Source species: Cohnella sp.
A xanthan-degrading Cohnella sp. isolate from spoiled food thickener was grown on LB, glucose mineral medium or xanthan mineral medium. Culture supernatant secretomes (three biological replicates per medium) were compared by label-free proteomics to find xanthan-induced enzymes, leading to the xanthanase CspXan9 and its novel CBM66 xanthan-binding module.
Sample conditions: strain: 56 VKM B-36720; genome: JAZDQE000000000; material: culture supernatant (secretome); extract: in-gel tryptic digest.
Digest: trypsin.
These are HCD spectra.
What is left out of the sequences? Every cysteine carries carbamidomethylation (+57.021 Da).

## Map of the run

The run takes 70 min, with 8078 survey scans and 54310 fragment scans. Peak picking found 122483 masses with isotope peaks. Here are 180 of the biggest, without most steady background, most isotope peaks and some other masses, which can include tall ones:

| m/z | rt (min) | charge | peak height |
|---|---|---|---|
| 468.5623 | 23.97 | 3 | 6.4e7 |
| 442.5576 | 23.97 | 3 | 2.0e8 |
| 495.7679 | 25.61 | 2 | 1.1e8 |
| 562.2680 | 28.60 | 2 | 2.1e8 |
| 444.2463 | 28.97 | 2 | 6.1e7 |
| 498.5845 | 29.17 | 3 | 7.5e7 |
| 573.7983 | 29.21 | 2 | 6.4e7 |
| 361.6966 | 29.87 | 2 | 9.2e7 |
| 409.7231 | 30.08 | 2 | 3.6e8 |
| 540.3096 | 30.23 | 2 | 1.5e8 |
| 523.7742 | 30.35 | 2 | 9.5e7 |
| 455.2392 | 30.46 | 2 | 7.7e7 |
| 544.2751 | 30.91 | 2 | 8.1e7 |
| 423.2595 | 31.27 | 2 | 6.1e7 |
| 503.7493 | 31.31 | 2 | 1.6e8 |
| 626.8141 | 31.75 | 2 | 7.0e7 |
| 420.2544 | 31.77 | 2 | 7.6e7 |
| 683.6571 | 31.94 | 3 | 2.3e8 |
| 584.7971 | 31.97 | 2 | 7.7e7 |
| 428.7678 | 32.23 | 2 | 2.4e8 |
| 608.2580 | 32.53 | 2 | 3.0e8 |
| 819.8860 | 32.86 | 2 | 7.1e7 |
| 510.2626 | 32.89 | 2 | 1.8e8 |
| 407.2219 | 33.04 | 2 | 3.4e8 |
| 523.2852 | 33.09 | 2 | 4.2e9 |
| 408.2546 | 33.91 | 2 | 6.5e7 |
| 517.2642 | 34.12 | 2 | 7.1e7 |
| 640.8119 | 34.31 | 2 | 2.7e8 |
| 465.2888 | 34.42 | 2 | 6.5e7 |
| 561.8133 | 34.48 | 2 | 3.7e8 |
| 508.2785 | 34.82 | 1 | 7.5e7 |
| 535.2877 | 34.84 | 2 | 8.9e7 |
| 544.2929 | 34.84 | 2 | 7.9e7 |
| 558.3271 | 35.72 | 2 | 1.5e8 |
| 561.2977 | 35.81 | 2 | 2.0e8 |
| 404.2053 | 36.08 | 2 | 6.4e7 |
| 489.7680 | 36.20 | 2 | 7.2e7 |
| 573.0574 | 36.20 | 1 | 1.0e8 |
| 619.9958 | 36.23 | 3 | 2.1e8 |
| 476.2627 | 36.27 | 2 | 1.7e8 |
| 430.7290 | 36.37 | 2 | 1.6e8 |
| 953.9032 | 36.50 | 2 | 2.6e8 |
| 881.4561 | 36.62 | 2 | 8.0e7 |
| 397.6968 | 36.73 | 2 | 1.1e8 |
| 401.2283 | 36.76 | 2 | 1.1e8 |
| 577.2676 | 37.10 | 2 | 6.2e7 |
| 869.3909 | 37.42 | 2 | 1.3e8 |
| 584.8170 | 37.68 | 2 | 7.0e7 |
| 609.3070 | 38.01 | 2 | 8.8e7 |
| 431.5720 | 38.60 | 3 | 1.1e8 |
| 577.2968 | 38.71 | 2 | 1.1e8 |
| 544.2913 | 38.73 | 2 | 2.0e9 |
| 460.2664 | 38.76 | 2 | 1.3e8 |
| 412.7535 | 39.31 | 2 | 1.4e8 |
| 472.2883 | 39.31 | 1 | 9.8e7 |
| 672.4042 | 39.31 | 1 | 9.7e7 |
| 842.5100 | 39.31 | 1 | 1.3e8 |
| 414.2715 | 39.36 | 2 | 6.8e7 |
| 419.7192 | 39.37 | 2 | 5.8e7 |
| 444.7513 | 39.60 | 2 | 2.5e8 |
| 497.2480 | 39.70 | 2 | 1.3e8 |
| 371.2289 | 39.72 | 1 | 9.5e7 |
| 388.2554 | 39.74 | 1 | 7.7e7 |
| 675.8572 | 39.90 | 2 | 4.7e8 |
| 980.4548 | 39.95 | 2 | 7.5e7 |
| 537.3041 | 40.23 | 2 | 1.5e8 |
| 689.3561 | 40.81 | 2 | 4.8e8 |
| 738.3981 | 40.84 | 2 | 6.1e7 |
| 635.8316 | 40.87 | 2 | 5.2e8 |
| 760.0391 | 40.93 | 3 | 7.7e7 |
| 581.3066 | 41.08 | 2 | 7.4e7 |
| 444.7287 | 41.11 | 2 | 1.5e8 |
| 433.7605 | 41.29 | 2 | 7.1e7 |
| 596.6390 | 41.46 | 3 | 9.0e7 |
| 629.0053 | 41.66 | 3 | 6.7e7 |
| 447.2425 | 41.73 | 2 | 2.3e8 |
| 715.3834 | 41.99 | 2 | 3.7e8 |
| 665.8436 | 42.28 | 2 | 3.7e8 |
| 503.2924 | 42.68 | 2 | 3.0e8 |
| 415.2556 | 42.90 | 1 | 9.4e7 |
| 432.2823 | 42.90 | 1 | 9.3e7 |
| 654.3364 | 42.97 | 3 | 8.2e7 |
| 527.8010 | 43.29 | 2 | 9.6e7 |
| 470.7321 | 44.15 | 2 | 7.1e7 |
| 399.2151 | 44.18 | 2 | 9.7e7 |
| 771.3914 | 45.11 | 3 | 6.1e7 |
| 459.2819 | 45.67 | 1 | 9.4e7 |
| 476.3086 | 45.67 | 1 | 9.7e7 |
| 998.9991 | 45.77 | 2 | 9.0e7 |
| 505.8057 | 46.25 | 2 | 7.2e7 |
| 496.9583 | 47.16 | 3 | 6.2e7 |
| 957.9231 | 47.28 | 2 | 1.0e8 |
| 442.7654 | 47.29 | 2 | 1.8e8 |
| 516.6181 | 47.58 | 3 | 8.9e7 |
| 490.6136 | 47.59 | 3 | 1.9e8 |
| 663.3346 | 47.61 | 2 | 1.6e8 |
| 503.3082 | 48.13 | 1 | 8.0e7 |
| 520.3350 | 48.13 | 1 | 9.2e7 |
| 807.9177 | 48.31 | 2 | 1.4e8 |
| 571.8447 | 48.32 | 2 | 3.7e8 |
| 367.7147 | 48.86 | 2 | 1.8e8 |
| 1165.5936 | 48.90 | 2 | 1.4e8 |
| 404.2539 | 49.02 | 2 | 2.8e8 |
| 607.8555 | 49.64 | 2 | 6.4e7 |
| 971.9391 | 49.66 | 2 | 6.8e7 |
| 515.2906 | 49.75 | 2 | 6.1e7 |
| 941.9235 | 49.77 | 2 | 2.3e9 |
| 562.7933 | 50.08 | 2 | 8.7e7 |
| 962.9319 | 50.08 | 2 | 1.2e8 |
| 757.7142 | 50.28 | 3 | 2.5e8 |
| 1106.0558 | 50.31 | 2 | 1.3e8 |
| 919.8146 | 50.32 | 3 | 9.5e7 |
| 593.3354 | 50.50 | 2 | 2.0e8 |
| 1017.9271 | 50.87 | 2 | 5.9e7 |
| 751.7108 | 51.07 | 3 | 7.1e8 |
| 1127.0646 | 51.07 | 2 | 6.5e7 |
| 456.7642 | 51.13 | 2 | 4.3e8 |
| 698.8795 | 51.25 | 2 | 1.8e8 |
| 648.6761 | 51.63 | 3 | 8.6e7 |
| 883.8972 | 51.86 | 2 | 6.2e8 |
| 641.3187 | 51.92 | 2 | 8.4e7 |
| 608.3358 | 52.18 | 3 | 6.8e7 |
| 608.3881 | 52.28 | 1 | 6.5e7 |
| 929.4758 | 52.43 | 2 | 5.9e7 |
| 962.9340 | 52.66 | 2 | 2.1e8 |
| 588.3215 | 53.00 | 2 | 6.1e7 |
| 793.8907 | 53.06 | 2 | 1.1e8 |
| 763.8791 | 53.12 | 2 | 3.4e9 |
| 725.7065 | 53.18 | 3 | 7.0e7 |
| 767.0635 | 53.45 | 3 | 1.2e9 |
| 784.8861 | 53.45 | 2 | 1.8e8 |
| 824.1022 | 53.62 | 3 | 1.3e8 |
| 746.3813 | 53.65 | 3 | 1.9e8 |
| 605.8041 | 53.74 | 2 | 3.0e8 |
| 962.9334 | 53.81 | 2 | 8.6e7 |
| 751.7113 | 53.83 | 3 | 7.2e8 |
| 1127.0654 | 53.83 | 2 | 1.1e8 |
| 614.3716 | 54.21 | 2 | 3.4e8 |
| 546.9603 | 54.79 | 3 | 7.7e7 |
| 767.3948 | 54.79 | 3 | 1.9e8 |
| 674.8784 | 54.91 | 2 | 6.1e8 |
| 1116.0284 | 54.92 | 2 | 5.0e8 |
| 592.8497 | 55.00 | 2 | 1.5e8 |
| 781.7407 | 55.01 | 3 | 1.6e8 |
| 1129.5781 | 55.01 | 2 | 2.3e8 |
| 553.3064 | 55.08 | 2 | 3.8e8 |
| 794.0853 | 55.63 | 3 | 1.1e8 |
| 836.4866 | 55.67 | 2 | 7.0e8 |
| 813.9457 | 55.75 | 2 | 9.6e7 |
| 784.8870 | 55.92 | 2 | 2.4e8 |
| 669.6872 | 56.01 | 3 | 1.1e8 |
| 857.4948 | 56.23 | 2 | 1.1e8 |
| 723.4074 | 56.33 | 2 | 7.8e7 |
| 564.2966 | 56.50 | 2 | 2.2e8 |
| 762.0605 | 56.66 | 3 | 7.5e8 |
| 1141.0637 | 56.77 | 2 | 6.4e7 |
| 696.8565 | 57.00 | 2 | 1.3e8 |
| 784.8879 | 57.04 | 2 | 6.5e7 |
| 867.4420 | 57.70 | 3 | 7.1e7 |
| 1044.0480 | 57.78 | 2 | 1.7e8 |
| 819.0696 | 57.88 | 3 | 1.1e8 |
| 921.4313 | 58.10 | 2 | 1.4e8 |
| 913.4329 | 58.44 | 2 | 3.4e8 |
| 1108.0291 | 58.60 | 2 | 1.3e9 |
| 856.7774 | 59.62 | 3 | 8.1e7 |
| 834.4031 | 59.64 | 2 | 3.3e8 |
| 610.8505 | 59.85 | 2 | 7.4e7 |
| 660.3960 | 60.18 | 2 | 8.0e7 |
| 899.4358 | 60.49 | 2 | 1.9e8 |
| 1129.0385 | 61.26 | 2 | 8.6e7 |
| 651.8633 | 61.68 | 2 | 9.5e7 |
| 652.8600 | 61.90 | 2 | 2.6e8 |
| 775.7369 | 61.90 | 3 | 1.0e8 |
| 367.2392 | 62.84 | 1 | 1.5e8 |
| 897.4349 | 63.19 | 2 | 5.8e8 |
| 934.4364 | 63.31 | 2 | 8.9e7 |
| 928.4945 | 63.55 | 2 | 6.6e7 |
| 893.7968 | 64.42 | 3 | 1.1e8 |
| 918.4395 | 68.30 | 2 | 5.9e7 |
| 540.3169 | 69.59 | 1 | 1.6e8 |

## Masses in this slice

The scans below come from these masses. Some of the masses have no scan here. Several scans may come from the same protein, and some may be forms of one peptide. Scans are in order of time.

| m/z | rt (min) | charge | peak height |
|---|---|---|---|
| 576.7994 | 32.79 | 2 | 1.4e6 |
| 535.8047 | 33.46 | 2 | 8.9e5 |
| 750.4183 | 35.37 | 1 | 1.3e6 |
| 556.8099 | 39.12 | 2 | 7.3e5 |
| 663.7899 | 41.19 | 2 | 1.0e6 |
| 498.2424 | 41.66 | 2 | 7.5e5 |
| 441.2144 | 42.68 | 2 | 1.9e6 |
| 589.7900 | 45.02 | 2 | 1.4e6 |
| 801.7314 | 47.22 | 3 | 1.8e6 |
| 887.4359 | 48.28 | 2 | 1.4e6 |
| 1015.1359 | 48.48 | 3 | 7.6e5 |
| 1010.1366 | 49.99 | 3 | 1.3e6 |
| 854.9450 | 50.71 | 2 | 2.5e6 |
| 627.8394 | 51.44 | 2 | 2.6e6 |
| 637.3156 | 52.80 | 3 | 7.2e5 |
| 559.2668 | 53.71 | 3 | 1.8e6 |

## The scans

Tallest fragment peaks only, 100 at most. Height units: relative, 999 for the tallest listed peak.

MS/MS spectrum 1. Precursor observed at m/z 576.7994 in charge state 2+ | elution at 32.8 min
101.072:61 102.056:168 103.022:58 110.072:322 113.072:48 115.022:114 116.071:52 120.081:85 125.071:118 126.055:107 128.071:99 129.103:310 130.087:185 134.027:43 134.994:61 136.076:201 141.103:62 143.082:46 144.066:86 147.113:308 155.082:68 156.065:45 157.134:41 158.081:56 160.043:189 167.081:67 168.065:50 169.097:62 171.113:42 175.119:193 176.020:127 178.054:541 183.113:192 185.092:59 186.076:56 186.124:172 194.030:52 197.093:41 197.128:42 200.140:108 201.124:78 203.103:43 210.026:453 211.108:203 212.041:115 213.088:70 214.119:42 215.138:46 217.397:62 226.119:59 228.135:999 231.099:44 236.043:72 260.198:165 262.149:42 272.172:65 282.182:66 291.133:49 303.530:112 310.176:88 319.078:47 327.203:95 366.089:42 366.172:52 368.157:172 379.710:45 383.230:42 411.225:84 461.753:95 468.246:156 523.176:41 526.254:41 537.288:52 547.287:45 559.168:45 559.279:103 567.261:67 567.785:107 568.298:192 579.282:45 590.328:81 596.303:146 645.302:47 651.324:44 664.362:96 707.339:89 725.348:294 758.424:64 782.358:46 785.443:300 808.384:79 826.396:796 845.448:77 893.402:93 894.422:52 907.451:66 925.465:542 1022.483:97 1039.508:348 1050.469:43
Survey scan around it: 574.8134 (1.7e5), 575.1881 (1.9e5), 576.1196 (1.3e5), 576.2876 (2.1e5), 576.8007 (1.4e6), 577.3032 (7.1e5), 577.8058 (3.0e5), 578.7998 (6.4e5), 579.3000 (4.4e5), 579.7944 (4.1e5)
Marked peaks:
147.113  y1 +K
310.176  y2 +Y
411.225  y3 +T
468.246  y4 +G
596.303  y5 +Q
725.348  y6 +E
826.396  y7 +T
925.465  y8 +V
1039.508  y9 +N
228.135  b2 +IN
327.203  b3 +V
129.103  y1-H2O
130.087  y1-NH3
579.282  y5-NH3
707.339  y6-H2O
808.384  y7-H2O
907.451  y8-H2O
1022.483  y9-NH3
211.108  b2-NH3
200.140  a2
183.113  int. VT-H2O
186.124  int. NV-CO
201.124  int. VT
203.103  int. TE-CO
213.088  int. TE-H2O
214.119  int. NV
231.099  int. TE
101.072  imm Q
102.056  imm E
136.076  imm Y
Ranking:
1. INVTEQGTYK, almost certain, 99%
From: NEW3 domain-containing protein (KB449_10520, A0ABT6THH6, Cohnella hashimotonis)

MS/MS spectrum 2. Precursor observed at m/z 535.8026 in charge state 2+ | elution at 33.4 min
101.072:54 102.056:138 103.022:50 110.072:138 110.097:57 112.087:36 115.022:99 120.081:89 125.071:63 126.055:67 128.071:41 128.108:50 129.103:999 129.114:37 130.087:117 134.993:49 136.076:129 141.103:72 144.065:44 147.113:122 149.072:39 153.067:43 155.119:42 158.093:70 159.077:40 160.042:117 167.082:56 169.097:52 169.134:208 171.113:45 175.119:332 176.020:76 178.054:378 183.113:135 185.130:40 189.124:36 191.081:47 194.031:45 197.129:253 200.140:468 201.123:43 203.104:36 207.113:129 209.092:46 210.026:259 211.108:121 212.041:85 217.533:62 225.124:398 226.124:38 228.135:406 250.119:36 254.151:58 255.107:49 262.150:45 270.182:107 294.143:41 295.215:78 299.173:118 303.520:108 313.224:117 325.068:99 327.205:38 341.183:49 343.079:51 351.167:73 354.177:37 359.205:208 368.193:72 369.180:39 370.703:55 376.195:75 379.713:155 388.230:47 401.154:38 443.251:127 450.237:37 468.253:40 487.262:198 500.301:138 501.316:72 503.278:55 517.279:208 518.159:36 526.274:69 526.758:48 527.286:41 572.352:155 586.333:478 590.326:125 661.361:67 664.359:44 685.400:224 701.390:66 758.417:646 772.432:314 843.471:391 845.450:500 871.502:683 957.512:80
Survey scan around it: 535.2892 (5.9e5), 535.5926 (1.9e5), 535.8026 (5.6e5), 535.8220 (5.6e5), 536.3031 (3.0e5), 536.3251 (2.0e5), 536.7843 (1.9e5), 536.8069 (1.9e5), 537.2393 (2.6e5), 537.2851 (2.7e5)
Marked peaks:
175.119  y1 +R
262.150  y2 +S
359.205  y3 +P
487.262  y4 +Q
586.333  y5 +V
685.400  y6 +V
772.432  y7 +S
843.471  y8 +A
957.512  y9 +N
228.135  b2 +LN
299.173  b3 +A
158.093  y1-NH3
211.108  b2-NH3
368.193  b4-H2O
369.180  b4-NH3
200.140  a2
527.286  prec-NH3^2
327.205  int. VVQ
101.072  imm Q
112.087  imm R-NH3
129.114  imm R
Ranking:
1. LNASVVQPSR, almost certain, 99%
From: SpoVR family protein (KB449_07050, A0ABT6TD19, Cohnella hashimotonis)

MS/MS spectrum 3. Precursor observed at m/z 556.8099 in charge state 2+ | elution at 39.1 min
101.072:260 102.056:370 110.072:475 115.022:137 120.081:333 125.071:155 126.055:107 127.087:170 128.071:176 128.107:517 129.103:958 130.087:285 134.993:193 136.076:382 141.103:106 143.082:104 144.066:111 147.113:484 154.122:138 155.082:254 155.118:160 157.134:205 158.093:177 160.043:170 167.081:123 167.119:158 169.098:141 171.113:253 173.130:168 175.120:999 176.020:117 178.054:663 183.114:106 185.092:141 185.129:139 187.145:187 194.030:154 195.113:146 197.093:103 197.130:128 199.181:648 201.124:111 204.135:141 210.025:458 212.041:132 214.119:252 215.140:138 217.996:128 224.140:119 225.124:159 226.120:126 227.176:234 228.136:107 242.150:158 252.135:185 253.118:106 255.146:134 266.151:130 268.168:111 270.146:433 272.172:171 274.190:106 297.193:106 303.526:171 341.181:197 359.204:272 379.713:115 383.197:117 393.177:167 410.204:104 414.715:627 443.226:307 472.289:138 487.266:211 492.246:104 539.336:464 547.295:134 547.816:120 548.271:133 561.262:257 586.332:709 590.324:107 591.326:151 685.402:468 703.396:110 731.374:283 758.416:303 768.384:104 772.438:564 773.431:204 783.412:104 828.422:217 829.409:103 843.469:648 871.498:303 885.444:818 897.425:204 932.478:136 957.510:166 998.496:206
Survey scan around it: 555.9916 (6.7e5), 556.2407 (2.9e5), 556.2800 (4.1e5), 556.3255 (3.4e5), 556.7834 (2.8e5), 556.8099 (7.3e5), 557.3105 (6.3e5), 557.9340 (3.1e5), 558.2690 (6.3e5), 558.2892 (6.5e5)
Against scan 2, this peptide measures about 42.01 Da heavier. Shared peaks include scan 2's y1, y3, y4, y5, y6, y7, y8 and y9. Shifted by that mass: that scan's b2 to 270.146, b3 to 341.181.
Marked peaks:
175.120  y1 +R
359.204  y3 +PS
487.266  y4 +Q
586.332  y5 +V
685.402  y6 +V
772.438  y7 +S
843.469  y8 +A
957.510  y9 +N
270.146  b2 +(ac)-LN
341.181  b3 +A
158.093  y1-NH3
252.135  b2-H2O
253.118  b2-NH3
410.204  b4-H2O
128.107  a1
242.150  a2
101.072  imm Q
Ranking:
1. (ac)-LNASVVQPSR, more likely than not, 80%
From: SpoVR family protein (KB449_07050, A0ABT6TD19, Cohnella hashimotonis), if the peptide is right

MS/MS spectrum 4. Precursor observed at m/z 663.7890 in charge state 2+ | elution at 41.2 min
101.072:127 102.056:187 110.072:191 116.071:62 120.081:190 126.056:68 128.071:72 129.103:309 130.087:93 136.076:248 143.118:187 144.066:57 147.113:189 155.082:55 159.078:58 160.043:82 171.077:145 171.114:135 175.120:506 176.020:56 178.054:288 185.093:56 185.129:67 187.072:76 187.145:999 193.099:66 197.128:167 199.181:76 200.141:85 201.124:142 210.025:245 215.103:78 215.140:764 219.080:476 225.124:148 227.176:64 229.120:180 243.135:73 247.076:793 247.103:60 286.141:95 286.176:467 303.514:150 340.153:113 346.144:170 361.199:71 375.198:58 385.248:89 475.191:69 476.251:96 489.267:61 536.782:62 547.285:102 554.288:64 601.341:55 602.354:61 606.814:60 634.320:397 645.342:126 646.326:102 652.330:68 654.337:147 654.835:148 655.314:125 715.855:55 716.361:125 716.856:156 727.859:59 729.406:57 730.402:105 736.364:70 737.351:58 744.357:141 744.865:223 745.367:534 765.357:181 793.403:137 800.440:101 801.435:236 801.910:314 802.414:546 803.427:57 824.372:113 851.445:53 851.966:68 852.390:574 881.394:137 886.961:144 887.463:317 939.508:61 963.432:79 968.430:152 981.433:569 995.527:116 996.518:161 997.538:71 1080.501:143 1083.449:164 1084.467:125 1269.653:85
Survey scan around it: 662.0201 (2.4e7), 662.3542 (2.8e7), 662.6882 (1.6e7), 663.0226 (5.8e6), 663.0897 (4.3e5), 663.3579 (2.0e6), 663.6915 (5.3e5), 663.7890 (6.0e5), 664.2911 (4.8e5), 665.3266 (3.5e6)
Marked peaks:
175.120  y1 +R
375.198  y3 +AE
476.251  y4 +T
547.285  y5 +A
634.320  y6 +S
765.357  y7 +M
852.390  y8 +S
981.433  y9 +E
1080.501  y10 +V
247.076  b2 +DM
346.144  b3 +V
475.191  b4 +E
219.080  a2
102.056  imm E
Ranking:
1. DMVESMSATAER, almost certain, 99%
From: SpoVR family protein (KB449_07050, A0ABT6TD19, Cohnella hashimotonis)
Another precursor seems to contribute: ELDSGGDYQWR (2+), giving b2 243.135, y2 361.199, y6 824.372, y7 881.394, y8 968.430, y9 1083.449

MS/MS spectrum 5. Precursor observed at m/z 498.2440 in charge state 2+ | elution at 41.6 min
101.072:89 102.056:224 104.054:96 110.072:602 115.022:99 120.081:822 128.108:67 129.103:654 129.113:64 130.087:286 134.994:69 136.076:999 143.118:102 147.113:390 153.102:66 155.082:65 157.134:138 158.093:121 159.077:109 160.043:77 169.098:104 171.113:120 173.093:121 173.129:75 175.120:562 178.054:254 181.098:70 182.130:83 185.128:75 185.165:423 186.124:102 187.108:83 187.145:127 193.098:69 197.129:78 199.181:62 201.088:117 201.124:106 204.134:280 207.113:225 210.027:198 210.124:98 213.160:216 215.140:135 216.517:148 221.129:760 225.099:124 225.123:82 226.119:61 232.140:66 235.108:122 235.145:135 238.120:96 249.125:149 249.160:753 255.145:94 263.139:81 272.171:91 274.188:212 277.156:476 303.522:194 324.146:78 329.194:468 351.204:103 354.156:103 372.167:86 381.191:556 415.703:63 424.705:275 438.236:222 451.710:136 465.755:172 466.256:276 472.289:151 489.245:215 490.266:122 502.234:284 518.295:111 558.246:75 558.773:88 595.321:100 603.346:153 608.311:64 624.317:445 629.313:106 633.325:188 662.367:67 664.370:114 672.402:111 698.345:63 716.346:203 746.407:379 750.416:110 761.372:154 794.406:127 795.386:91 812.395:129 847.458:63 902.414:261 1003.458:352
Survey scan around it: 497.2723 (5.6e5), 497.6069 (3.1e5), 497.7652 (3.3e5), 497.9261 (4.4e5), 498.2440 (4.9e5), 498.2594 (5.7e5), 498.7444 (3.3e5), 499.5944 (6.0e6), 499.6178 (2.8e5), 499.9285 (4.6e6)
Marked peaks:
147.113  y1 +K
204.134  y2 +G
351.204  y3 +F
438.236  y4 +S
624.317  y5 +W
761.372  y6 +H
381.191  y6^2
424.705  y7^2 +S
235.108  b2 +FS
372.167  b3 +H
558.246  b4 +W
129.103  y1-H2O
130.087  y1-NH3
186.124  y2-H2O
187.108  y2-NH3
415.703  y7-H2O^2
354.156  b3-H2O
207.113  a2
110.072  imm H
120.081  imm F
Ranking:
1. FSHWSFGK, almost certain, 99%
From: SpoVR family protein (KB449_07050, A0ABT6TD19, Cohnella hashimotonis)

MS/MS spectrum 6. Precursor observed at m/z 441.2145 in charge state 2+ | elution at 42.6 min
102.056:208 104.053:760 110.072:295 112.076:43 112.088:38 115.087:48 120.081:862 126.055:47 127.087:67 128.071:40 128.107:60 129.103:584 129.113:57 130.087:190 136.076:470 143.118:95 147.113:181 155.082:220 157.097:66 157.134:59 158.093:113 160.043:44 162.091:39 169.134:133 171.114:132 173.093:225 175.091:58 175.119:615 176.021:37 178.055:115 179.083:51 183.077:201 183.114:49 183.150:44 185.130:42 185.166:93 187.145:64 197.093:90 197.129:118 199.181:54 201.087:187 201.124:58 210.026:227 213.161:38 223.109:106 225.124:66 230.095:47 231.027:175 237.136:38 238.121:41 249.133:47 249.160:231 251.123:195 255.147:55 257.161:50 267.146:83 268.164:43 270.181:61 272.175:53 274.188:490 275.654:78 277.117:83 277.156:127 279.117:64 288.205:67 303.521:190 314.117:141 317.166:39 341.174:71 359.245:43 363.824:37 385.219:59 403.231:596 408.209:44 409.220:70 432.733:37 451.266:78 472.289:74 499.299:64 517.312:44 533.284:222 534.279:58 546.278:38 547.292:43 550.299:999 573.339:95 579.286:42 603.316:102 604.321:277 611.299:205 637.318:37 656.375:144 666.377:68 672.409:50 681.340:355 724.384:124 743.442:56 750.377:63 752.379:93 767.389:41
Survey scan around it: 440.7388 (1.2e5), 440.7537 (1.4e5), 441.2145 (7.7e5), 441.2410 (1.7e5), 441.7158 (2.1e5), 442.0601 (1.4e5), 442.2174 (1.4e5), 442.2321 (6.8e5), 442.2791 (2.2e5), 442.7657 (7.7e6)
Marked peaks:
175.119  y1 +R
274.188  y2 +V
403.231  y3 +E
550.299  y4 +F
275.654  y4^2
681.340  y5 +M
341.174  y5^2
752.379  y6 +A
201.087  b2 +EA
158.093  y1-NH3
257.161  y2-NH3
385.219  y3-H2O
183.077  b2-H2O
314.117  b3-H2O
102.056  a1
173.093  a2
251.123  int. MF-CO
277.117  int. FE
279.117  int. MF
104.053  imm M
112.088  imm R-NH3
120.081  imm F
129.113  imm R
Ranking:
1. EAMFEVR, almost certain, 99%
From: SpoVR family protein (KB449_07050, A0ABT6TD19, Cohnella hashimotonis)

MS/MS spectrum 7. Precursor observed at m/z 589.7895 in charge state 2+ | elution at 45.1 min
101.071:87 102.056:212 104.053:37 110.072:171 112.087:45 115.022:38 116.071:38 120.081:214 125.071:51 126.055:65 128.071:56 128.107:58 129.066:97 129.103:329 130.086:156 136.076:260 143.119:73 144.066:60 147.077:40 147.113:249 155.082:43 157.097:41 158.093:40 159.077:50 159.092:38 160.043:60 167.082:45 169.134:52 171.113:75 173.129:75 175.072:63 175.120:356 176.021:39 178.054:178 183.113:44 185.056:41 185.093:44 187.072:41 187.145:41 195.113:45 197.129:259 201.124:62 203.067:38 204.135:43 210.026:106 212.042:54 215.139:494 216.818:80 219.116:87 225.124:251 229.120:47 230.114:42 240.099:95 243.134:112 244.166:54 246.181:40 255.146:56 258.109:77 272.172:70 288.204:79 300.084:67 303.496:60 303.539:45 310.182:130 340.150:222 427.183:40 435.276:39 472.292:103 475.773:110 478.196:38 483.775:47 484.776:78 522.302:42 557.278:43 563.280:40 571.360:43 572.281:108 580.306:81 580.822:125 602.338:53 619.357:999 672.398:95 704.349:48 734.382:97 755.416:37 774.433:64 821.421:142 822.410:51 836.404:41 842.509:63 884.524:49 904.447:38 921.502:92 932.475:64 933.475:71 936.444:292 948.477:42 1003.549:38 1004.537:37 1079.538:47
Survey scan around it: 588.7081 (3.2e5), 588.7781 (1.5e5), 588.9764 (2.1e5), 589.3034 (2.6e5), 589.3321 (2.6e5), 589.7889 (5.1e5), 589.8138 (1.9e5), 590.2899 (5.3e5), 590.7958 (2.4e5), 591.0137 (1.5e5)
Marked peaks:
175.120  y1 +R
288.204  y2 +I
435.276  y3 +F
522.302  y4 +S
619.357  y5 +P
310.182  y5^2
734.382  y6 +D
821.421  y7 +S
936.444  y8 +D
243.134  b2 +EL
158.093  y1-NH3
602.338  y5-NH3
225.124  b2-H2O
340.150  b3-H2O
427.183  b4-H2O
102.056  a1
215.139  a2
112.087  imm R-NH3
120.081  imm F
Ranking:
1. ELDSDPSFIR, almost certain, 99%
From: SpoVR family protein (KB449_07050, A0ABT6TD19, Cohnella hashimotonis)

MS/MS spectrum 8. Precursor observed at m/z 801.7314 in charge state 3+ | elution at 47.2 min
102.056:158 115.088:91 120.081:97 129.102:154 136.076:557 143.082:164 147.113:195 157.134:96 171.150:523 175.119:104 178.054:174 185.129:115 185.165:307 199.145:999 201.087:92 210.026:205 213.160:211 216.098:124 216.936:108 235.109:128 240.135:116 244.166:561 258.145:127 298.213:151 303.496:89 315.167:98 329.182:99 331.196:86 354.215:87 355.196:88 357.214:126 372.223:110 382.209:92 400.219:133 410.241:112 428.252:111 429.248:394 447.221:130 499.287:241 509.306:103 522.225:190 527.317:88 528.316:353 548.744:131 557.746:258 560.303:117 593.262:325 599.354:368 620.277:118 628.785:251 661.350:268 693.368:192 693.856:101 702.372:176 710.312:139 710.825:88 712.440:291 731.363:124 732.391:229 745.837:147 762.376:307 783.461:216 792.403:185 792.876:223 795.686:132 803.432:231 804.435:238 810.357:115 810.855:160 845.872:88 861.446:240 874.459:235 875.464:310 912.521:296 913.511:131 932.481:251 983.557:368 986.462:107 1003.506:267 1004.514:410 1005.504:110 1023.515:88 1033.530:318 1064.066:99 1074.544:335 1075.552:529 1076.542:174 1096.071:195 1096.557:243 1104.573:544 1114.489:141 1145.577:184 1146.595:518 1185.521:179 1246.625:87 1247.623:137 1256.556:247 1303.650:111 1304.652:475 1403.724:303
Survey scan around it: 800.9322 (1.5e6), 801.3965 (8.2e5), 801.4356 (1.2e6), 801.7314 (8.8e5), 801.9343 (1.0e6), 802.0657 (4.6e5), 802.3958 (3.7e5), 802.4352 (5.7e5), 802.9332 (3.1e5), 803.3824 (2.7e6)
Marked peaks:
147.113  y1 +K
244.166  y2 +P
372.223  y3 +Q
429.248  y4 +G
528.316  y5 +V
599.354  y6 +A
712.440  y7 +L
783.461  y8 +A
912.521  y9 +E
983.557  y10 +A
1146.595  y11 +Y
143.082  b2 +AA
522.225  b12^2
1114.489  b13 +A
557.746  b13^2
1185.521  b14 +A
593.262  b14^2
1256.556  b15 +A
628.785  b15^2
710.312  b16^2 +Y
745.837  b17^2 +A
810.357  b18^2 +E
845.872  b19^2 +A
129.102  y1-H2O
354.215  y3-H2O
355.196  y3-NH3
548.744  b13-H2O^2
620.277  b15-NH3^2
115.088  a2
216.098  int. ASG
382.209  int. VGQP
102.056  imm E
136.076  imm Y
810.855  b18^2+i
Ranking:
1. AASGADAGRNDGAAAYAEALAVGQPK via the M+1 peak, almost certain, 99%
From: DUF1906 domain-containing protein (KB449_26385, A0ABT6TNW7, Cohnella hashimotonis)

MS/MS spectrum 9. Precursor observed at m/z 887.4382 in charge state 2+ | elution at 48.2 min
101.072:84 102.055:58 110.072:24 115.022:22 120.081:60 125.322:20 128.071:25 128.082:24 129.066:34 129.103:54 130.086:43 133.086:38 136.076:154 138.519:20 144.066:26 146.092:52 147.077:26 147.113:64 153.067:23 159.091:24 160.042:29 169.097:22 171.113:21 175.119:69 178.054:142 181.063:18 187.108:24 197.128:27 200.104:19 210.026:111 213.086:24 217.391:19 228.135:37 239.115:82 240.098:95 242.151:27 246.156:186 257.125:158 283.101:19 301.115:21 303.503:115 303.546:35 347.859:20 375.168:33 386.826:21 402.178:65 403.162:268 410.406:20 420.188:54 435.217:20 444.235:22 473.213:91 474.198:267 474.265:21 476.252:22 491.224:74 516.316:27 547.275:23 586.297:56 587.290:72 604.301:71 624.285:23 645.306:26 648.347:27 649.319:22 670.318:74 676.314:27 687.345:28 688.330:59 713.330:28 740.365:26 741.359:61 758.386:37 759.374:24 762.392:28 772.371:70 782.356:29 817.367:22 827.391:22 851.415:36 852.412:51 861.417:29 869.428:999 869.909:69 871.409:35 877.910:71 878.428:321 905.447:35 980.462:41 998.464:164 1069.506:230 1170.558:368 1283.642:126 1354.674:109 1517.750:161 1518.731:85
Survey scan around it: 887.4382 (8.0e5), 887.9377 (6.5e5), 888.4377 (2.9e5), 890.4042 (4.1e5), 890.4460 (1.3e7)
Marked peaks:
175.119  y1 +R
246.156  y2 +A
772.371  y7
869.428  y8 +P
435.217  y8^2
998.464  y9 +E
1069.506  y10 +A
1283.642  y12 +LT
1354.674  y13 +A
1517.750  y14 +Y
759.374  y14^2
257.125  b2 +QQ
420.188  b3 +Y
491.224  b4 +A
905.447  b8
851.415  y8-H2O
980.462  y9-H2O
239.115  b2-H2O
240.098  b2-NH3
402.178  b3-H2O
403.162  b3-NH3
473.213  b4-H2O
474.198  b4-NH3
586.297  b5-H2O
587.290  b5-NH3
687.345  b6-H2O
688.330  b6-NH3
758.386  b7-H2O
101.072  a1
878.428  prec-H2O^2
129.066  int. AG
169.097  int. PA
476.252  int. QYAL
102.055  imm E
136.076  imm Y
159.091  imm W
Ranking:
1. QQYALTAEPPAGWDAR, almost certain, 99%
From: NEW3 domain-containing protein (KB449_10520, A0ABT6THH6, Cohnella hashimotonis)

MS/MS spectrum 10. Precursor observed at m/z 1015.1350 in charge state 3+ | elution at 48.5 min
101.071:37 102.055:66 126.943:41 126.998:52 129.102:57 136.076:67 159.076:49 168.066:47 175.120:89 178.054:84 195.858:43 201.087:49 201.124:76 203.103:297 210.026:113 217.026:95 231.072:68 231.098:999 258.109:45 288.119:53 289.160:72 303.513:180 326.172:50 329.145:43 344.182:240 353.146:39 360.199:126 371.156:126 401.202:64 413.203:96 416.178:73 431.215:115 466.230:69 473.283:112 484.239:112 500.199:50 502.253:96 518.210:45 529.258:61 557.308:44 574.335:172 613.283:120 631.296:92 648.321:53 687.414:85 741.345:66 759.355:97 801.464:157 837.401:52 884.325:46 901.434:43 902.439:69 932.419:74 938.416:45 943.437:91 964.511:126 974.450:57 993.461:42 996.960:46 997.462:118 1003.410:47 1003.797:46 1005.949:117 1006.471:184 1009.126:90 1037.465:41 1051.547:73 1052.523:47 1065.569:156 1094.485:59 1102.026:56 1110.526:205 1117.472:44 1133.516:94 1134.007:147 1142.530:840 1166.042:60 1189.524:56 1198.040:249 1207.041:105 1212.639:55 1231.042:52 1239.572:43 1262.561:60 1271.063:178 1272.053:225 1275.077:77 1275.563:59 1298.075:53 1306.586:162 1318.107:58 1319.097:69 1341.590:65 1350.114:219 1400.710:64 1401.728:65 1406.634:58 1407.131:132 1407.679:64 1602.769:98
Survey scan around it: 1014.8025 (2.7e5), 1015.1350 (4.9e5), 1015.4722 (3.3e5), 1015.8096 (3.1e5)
Marked peaks:
175.120  y1 +R
289.160  y2 +N
360.199  y3 +A
473.283  y4 +L
574.335  y5 +T
687.414  y6 +L
801.464  y7 +N
964.511  y8 +Y
1065.569  y9 +T
1212.639  y10 +F
1400.710  y12 +ST
1602.769  y14 +SD
1142.530  y20^2
1271.063  y22^2 +EQ
1306.586  y23^2 +A
1350.114  y24^2 +S
1406.634  y25^2 +L
231.098  b2 +TE
344.182  b3 +L
431.215  b4 +S
502.253  b5 +A
631.296  b6 +E
759.355  b7 +Q
1117.472  b10 +PNM(ox)
557.308  y5-NH3
1110.526  y20-CH4SO^2
1133.516  y20-H2O^2
1134.007  y20-NH3^2
1198.040  y21-NH3^2
1262.561  y22-NH3^2
1298.075  y23-NH3^2
1318.107  y24-CH4SO^2
1341.590  y24-NH3^2
326.172  b3-H2O
413.203  b4-H2O
484.239  b5-H2O
613.283  b6-H2O
741.345  b7-H2O
203.103  a2
993.461  prec-CH4SO^3
1009.126  prec-NH3^3
159.076  int. SA
201.087  int. AE
201.124  int. LS
258.109  int. EQ
288.119  int. SAE
329.145  int. AEQ
401.202  int. ELSA
416.178  int. SAEQ
101.071  imm Q
102.055  imm E
136.076  imm Y
1407.131  y25^2+i
Ranking:
1. TELSAEQPNM(ox)EGHSDSTFTYNLTLANR via the M+1 peak, highly likely, 90%
From: NEW3 domain-containing protein (KB449_10520, A0ABT6THH6, Cohnella hashimotonis)

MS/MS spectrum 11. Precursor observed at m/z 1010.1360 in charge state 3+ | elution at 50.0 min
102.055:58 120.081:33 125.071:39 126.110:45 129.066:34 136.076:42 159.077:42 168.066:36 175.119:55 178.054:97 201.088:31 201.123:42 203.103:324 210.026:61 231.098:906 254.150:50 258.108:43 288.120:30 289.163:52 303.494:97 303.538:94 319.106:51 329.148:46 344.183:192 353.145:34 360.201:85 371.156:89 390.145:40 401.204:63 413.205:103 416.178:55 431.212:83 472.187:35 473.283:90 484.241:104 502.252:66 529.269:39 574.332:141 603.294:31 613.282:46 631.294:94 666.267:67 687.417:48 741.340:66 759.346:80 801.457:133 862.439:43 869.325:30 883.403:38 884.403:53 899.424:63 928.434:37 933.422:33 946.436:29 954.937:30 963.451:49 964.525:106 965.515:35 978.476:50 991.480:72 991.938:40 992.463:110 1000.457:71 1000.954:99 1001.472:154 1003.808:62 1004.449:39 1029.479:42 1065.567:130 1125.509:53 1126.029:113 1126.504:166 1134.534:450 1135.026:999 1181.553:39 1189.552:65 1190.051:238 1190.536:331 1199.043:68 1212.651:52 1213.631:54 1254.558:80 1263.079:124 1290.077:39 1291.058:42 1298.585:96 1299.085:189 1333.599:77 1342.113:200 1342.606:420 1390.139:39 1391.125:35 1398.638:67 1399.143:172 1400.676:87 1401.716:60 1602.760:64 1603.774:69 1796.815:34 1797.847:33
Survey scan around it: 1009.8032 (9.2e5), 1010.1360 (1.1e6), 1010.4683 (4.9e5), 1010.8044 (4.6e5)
Marked peaks:
175.119  y1 +R
289.163  y2 +N
360.201  y3 +A
473.283  y4 +L
574.332  y5 +T
687.417  y6 +L
801.457  y7 +N
964.525  y8 +Y
1065.567  y9 +T
1212.651  y10 +F
1602.760  y14
963.451  y17^2 +EGH
1135.026  y20^2 +PN(deam)M
1199.043  y21^2 +Q
1299.085  y23^2 +AE
1342.606  y24^2 +S
1399.143  y25^2 +L
231.098  b2 +TE
344.183  b3 +L
431.212  b4 +S
502.252  b5 +A
631.294  b6 +E
759.346  b7 +Q
954.937  y17-NH3^2
1126.504  y20-NH3^2
1190.051  y21-H2O^2
1190.536  y21-NH3^2
1254.558  y22-H2O^2
1290.077  y23-H2O^2
1333.599  y24-H2O^2
1390.139  y25-H2O^2
413.205  b4-H2O
484.241  b5-H2O
613.282  b6-H2O
741.340  b7-H2O
203.103  a2
159.077  int. SA
201.088  int. AE
201.123  int. LS
258.108  int. EQ
288.120  int. SAE
329.148  int. AEQ
401.204  int. ELSA
416.178  int. SAEQ
472.187  int. QPN(deam)M
102.055  imm E
120.081  imm F
136.076  imm Y
1603.774  y14+i
Ranking:
1. TELSAEQPN(deam)MEGHSDSTFTYNLTLANR via the M+1 peak, about even, 55%
2. TELSAEQPNMEGHSDSTFTYNLTLANR via the M+2 peak, less likely, 35%
From: NEW3 domain-containing protein (KB449_10520, A0ABT6THH6, Cohnella hashimotonis)

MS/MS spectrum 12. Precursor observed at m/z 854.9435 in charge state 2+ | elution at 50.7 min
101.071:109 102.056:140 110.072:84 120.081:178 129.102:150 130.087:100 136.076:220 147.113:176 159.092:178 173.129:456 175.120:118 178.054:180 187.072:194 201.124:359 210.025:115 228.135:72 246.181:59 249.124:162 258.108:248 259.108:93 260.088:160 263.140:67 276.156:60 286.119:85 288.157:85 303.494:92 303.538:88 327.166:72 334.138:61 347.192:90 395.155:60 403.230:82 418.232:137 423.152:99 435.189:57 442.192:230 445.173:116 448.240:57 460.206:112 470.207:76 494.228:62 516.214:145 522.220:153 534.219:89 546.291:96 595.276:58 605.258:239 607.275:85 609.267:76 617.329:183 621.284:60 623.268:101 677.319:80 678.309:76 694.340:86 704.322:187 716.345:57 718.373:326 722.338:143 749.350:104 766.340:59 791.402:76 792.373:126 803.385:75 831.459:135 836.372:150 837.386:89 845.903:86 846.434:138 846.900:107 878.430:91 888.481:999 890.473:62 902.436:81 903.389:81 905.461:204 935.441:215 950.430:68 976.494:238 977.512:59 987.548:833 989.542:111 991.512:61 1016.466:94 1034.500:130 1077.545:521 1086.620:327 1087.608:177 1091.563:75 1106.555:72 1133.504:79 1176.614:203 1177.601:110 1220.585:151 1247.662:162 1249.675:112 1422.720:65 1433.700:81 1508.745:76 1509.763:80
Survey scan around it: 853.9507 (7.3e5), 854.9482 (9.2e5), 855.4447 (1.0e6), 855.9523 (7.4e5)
Marked peaks:
147.113  y1 +K
276.156  y2 +E
347.192  y3 +A
418.232  y4 +A
546.291  y5 +Q
617.329  y6 +A
718.373  y7 +T
831.459  y8 +L
888.481  y9 +G
987.548  y10 +V
1086.620  y11 +V
1249.675  y12 +Y
201.124  b2 +SL
288.157  b3 +S
460.206  b5 +GD
623.268  b6 +Y
722.338  b7 +V
878.430  b9 +VG
991.512  b10 +L
129.102  y1-H2O
130.087  y1-NH3
327.166  b4-H2O
442.192  b5-H2O
605.258  b6-H2O
704.322  b7-H2O
173.129  a2
595.276  a6
694.340  a7
846.434  prec-NH3^2
260.088  int. SGD
263.140  int. YV
423.152  int. SGDY
435.189  int. GDYV
101.071  imm Q
102.056  imm E
136.076  imm Y
Ranking:
1. SLSGDYVVGLTAQAAEK, almost certain, 99%
From: NEW3 domain-containing protein (KB449_10520, A0ABT6THH6, Cohnella hashimotonis)

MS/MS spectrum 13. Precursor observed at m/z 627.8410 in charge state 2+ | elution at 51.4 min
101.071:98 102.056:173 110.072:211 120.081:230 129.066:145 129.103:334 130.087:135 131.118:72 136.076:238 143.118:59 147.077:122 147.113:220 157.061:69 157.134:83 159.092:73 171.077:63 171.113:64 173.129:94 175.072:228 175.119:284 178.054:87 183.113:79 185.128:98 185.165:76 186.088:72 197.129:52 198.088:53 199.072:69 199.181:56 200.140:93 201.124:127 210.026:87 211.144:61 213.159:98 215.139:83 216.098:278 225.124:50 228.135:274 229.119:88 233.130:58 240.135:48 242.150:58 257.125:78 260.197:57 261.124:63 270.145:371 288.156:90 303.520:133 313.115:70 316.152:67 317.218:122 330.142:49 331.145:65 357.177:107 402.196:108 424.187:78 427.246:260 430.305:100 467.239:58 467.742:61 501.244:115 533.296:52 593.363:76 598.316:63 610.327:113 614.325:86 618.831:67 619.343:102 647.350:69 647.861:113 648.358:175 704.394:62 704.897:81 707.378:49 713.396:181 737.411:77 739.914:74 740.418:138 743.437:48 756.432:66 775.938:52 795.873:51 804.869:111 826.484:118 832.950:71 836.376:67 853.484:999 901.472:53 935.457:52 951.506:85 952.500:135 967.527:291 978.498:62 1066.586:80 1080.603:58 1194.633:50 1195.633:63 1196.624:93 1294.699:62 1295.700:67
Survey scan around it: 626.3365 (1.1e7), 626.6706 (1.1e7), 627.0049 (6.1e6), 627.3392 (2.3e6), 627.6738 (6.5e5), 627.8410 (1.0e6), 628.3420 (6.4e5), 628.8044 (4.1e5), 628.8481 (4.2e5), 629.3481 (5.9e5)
Marked peaks:
147.113  y1 +K
260.197  y2 +L
317.218  y3 +G
430.305  y4 +L
593.363  y5 +Y
756.432  y6 +Y
853.484  y7 +P
427.246  y7^2
967.527  y8 +N
1080.603  y9 +L
175.072  b2 +SS
288.156  b3 +L
402.196  b4 +N
129.103  y1-H2O
130.087  y1-NH3
157.061  b2-H2O
270.145  b3-H2O
147.077  a2
618.831  prec-H2O^2
424.187  int. PYY
707.378  int. PYYLGL
136.076  imm Y
Ranking:
1. SSLNPYYLGLK, almost certain, 99%
From: SpoVR family protein (KB449_07050, A0ABT6TD19, Cohnella hashimotonis)
Another precursor seems to contribute: VDTLIVIPNDR (2+), giving y1 175.119, b3 316.152, y4 501.244, y5 614.325, y6 713.396, y7 826.484

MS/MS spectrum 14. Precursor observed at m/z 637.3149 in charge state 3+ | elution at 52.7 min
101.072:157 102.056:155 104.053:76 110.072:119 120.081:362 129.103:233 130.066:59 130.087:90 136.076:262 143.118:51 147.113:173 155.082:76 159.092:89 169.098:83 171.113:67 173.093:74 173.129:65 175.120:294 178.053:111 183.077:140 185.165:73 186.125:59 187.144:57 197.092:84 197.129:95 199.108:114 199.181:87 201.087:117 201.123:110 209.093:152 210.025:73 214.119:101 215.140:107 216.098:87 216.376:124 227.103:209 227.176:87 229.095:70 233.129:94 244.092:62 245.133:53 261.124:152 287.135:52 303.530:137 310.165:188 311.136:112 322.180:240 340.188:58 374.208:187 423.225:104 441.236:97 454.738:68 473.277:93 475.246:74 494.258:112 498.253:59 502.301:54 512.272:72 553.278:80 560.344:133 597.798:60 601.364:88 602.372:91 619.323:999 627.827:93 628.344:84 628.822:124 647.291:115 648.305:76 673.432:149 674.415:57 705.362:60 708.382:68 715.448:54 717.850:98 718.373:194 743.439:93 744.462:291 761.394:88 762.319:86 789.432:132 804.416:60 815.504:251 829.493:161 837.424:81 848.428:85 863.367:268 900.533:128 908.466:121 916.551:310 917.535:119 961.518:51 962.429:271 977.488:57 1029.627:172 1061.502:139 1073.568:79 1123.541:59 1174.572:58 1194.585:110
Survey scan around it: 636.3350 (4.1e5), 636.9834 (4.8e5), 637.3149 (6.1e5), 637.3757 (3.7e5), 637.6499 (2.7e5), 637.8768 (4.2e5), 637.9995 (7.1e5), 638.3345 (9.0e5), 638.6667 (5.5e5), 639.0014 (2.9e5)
Marked peaks:
175.120  y1 +R
475.246  y3 +YH
647.291  y5 +GD
762.319  y6 +D
863.367  y7 +T
962.429  y8 +V
1061.502  y9 +V
1174.572  y10 +L
717.850  y12^2 +PY
214.119  b2 +VN
848.428  b8
197.092  b2-NH3
311.136  b4-NH3
186.125  a2
229.095  int. NGG
374.208  int. PYL
473.277  int. PYLV
110.072  imm H
120.081  imm F
136.076  imm Y
Ranking:
1. VNGGFPYLVVTDGDYHR via the M+1 peak, almost certain, 98%
From: SpoVR family protein (KB449_07050, A0ABT6TD19, Cohnella hashimotonis)

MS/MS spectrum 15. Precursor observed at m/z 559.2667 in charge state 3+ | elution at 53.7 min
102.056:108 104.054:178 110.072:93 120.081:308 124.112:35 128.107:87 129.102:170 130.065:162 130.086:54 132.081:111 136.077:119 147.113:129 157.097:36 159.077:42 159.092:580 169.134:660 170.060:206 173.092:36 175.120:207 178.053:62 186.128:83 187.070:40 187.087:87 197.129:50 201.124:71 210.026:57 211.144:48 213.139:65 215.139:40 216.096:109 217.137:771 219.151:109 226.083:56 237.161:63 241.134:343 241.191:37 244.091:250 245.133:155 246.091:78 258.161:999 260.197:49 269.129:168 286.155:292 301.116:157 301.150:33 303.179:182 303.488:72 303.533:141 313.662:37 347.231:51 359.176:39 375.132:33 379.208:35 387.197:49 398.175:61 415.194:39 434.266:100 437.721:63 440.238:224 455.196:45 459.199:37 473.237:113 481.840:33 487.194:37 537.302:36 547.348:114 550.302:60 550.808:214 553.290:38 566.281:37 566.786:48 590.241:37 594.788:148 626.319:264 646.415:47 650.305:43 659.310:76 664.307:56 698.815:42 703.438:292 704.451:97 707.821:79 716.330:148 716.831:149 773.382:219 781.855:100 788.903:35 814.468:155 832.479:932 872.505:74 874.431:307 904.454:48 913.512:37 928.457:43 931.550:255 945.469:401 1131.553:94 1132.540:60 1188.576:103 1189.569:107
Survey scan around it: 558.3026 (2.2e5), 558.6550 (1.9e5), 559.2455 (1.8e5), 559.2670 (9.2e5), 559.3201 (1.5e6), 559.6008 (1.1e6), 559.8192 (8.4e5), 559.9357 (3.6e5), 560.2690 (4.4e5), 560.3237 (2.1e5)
Marked peaks:
175.120  y1 +R
303.179  y2 +Q
440.238  y3 +H
626.319  y4 +W
313.662  y4^2
773.382  y5 +F
387.197  y5^2
874.431  y6 +T
437.721  y6^2
945.469  y7 +A
473.237  y7^2
1131.553  y8 +W
566.281  y8^2
1188.576  y9 +G
594.788  y9^2
659.310  y10^2 +E
716.330  y11^2 +N
781.855  y12^2 +M
245.133  b2 +IM
359.176  b3 +N
286.155  y2-NH3
650.305  y10-H2O^2
707.821  y11-NH3^2
217.137  a2
301.116  int. NEG
375.132  int. MNE
487.194  int. NEGW
102.056  imm E
104.054  imm M
110.072  imm H
120.081  imm F
159.092  imm W
566.786  y8^2+i
716.831  y11^2+i
Ranking:
1. IMNEGWATFWHQR, almost certain, 99%
From: SpoVR family protein (KB449_07050, A0ABT6TD19, Cohnella hashimotonis)

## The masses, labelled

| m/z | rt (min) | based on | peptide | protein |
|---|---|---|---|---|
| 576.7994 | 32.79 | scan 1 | INVTEQGTYK | NEW3 domain-containing protein (A0ABT6THH6) |
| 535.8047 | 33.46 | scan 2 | LNASVVQPSR | SpoVR family protein (A0ABT6TD19) |
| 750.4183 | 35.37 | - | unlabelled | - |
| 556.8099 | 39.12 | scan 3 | (ac)-LNASVVQPSR (uncertain) | SpoVR family protein (A0ABT6TD19), if the peptide is right |
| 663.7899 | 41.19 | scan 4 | DMVESMSATAER | SpoVR family protein (A0ABT6TD19) |
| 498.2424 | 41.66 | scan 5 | FSHWSFGK | SpoVR family protein (A0ABT6TD19) |
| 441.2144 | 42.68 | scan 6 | EAMFEVR | SpoVR family protein (A0ABT6TD19) |
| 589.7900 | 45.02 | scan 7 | ELDSDPSFIR | SpoVR family protein (A0ABT6TD19) |
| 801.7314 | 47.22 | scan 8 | AASGADAGRNDGAAAYAEALAVGQPK via the M+1 peak | DUF1906 domain-containing protein (A0ABT6TNW7) |
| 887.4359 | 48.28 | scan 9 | QQYALTAEPPAGWDAR | NEW3 domain-containing protein (A0ABT6THH6) |
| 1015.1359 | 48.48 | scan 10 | TELSAEQPNM(ox)EGHSDSTFTYNLTLANR via the M+1 peak | NEW3 domain-containing protein (A0ABT6THH6) |
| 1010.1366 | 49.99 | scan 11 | TELSAEQPN(deam)MEGHSDSTFTYNLTLANR via the M+1 peak (uncertain) | NEW3 domain-containing protein (A0ABT6THH6) |
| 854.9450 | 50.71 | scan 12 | SLSGDYVVGLTAQAAEK | NEW3 domain-containing protein (A0ABT6THH6) |
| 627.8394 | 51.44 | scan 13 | SSLNPYYLGLK | SpoVR family protein (A0ABT6TD19) |
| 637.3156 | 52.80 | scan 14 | VNGGFPYLVVTDGDYHR via the M+1 peak | SpoVR family protein (A0ABT6TD19) |
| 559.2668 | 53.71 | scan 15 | IMNEGWATFWHQR | SpoVR family protein (A0ABT6TD19) |

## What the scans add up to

- Scans 1, 9, 10, 11 and 12: 4 peptides of NEW3 domain-containing protein (KB449_10520, A0ABT6THH6, Cohnella hashimotonis). These scans cover residues 134-170, 175-190 and 329-345 of its 386 residues.
- Scans 2, 4, 5, 6, 7, 13, 14 and 15: 8 peptides of SpoVR family protein (KB449_07050, A0ABT6TD19, Cohnella hashimotonis). These scans cover residues 53-60, 125-136, 270-282, 300-320, 332-348 and 390-406 of its 466 residues. Scan 3 may belong here too.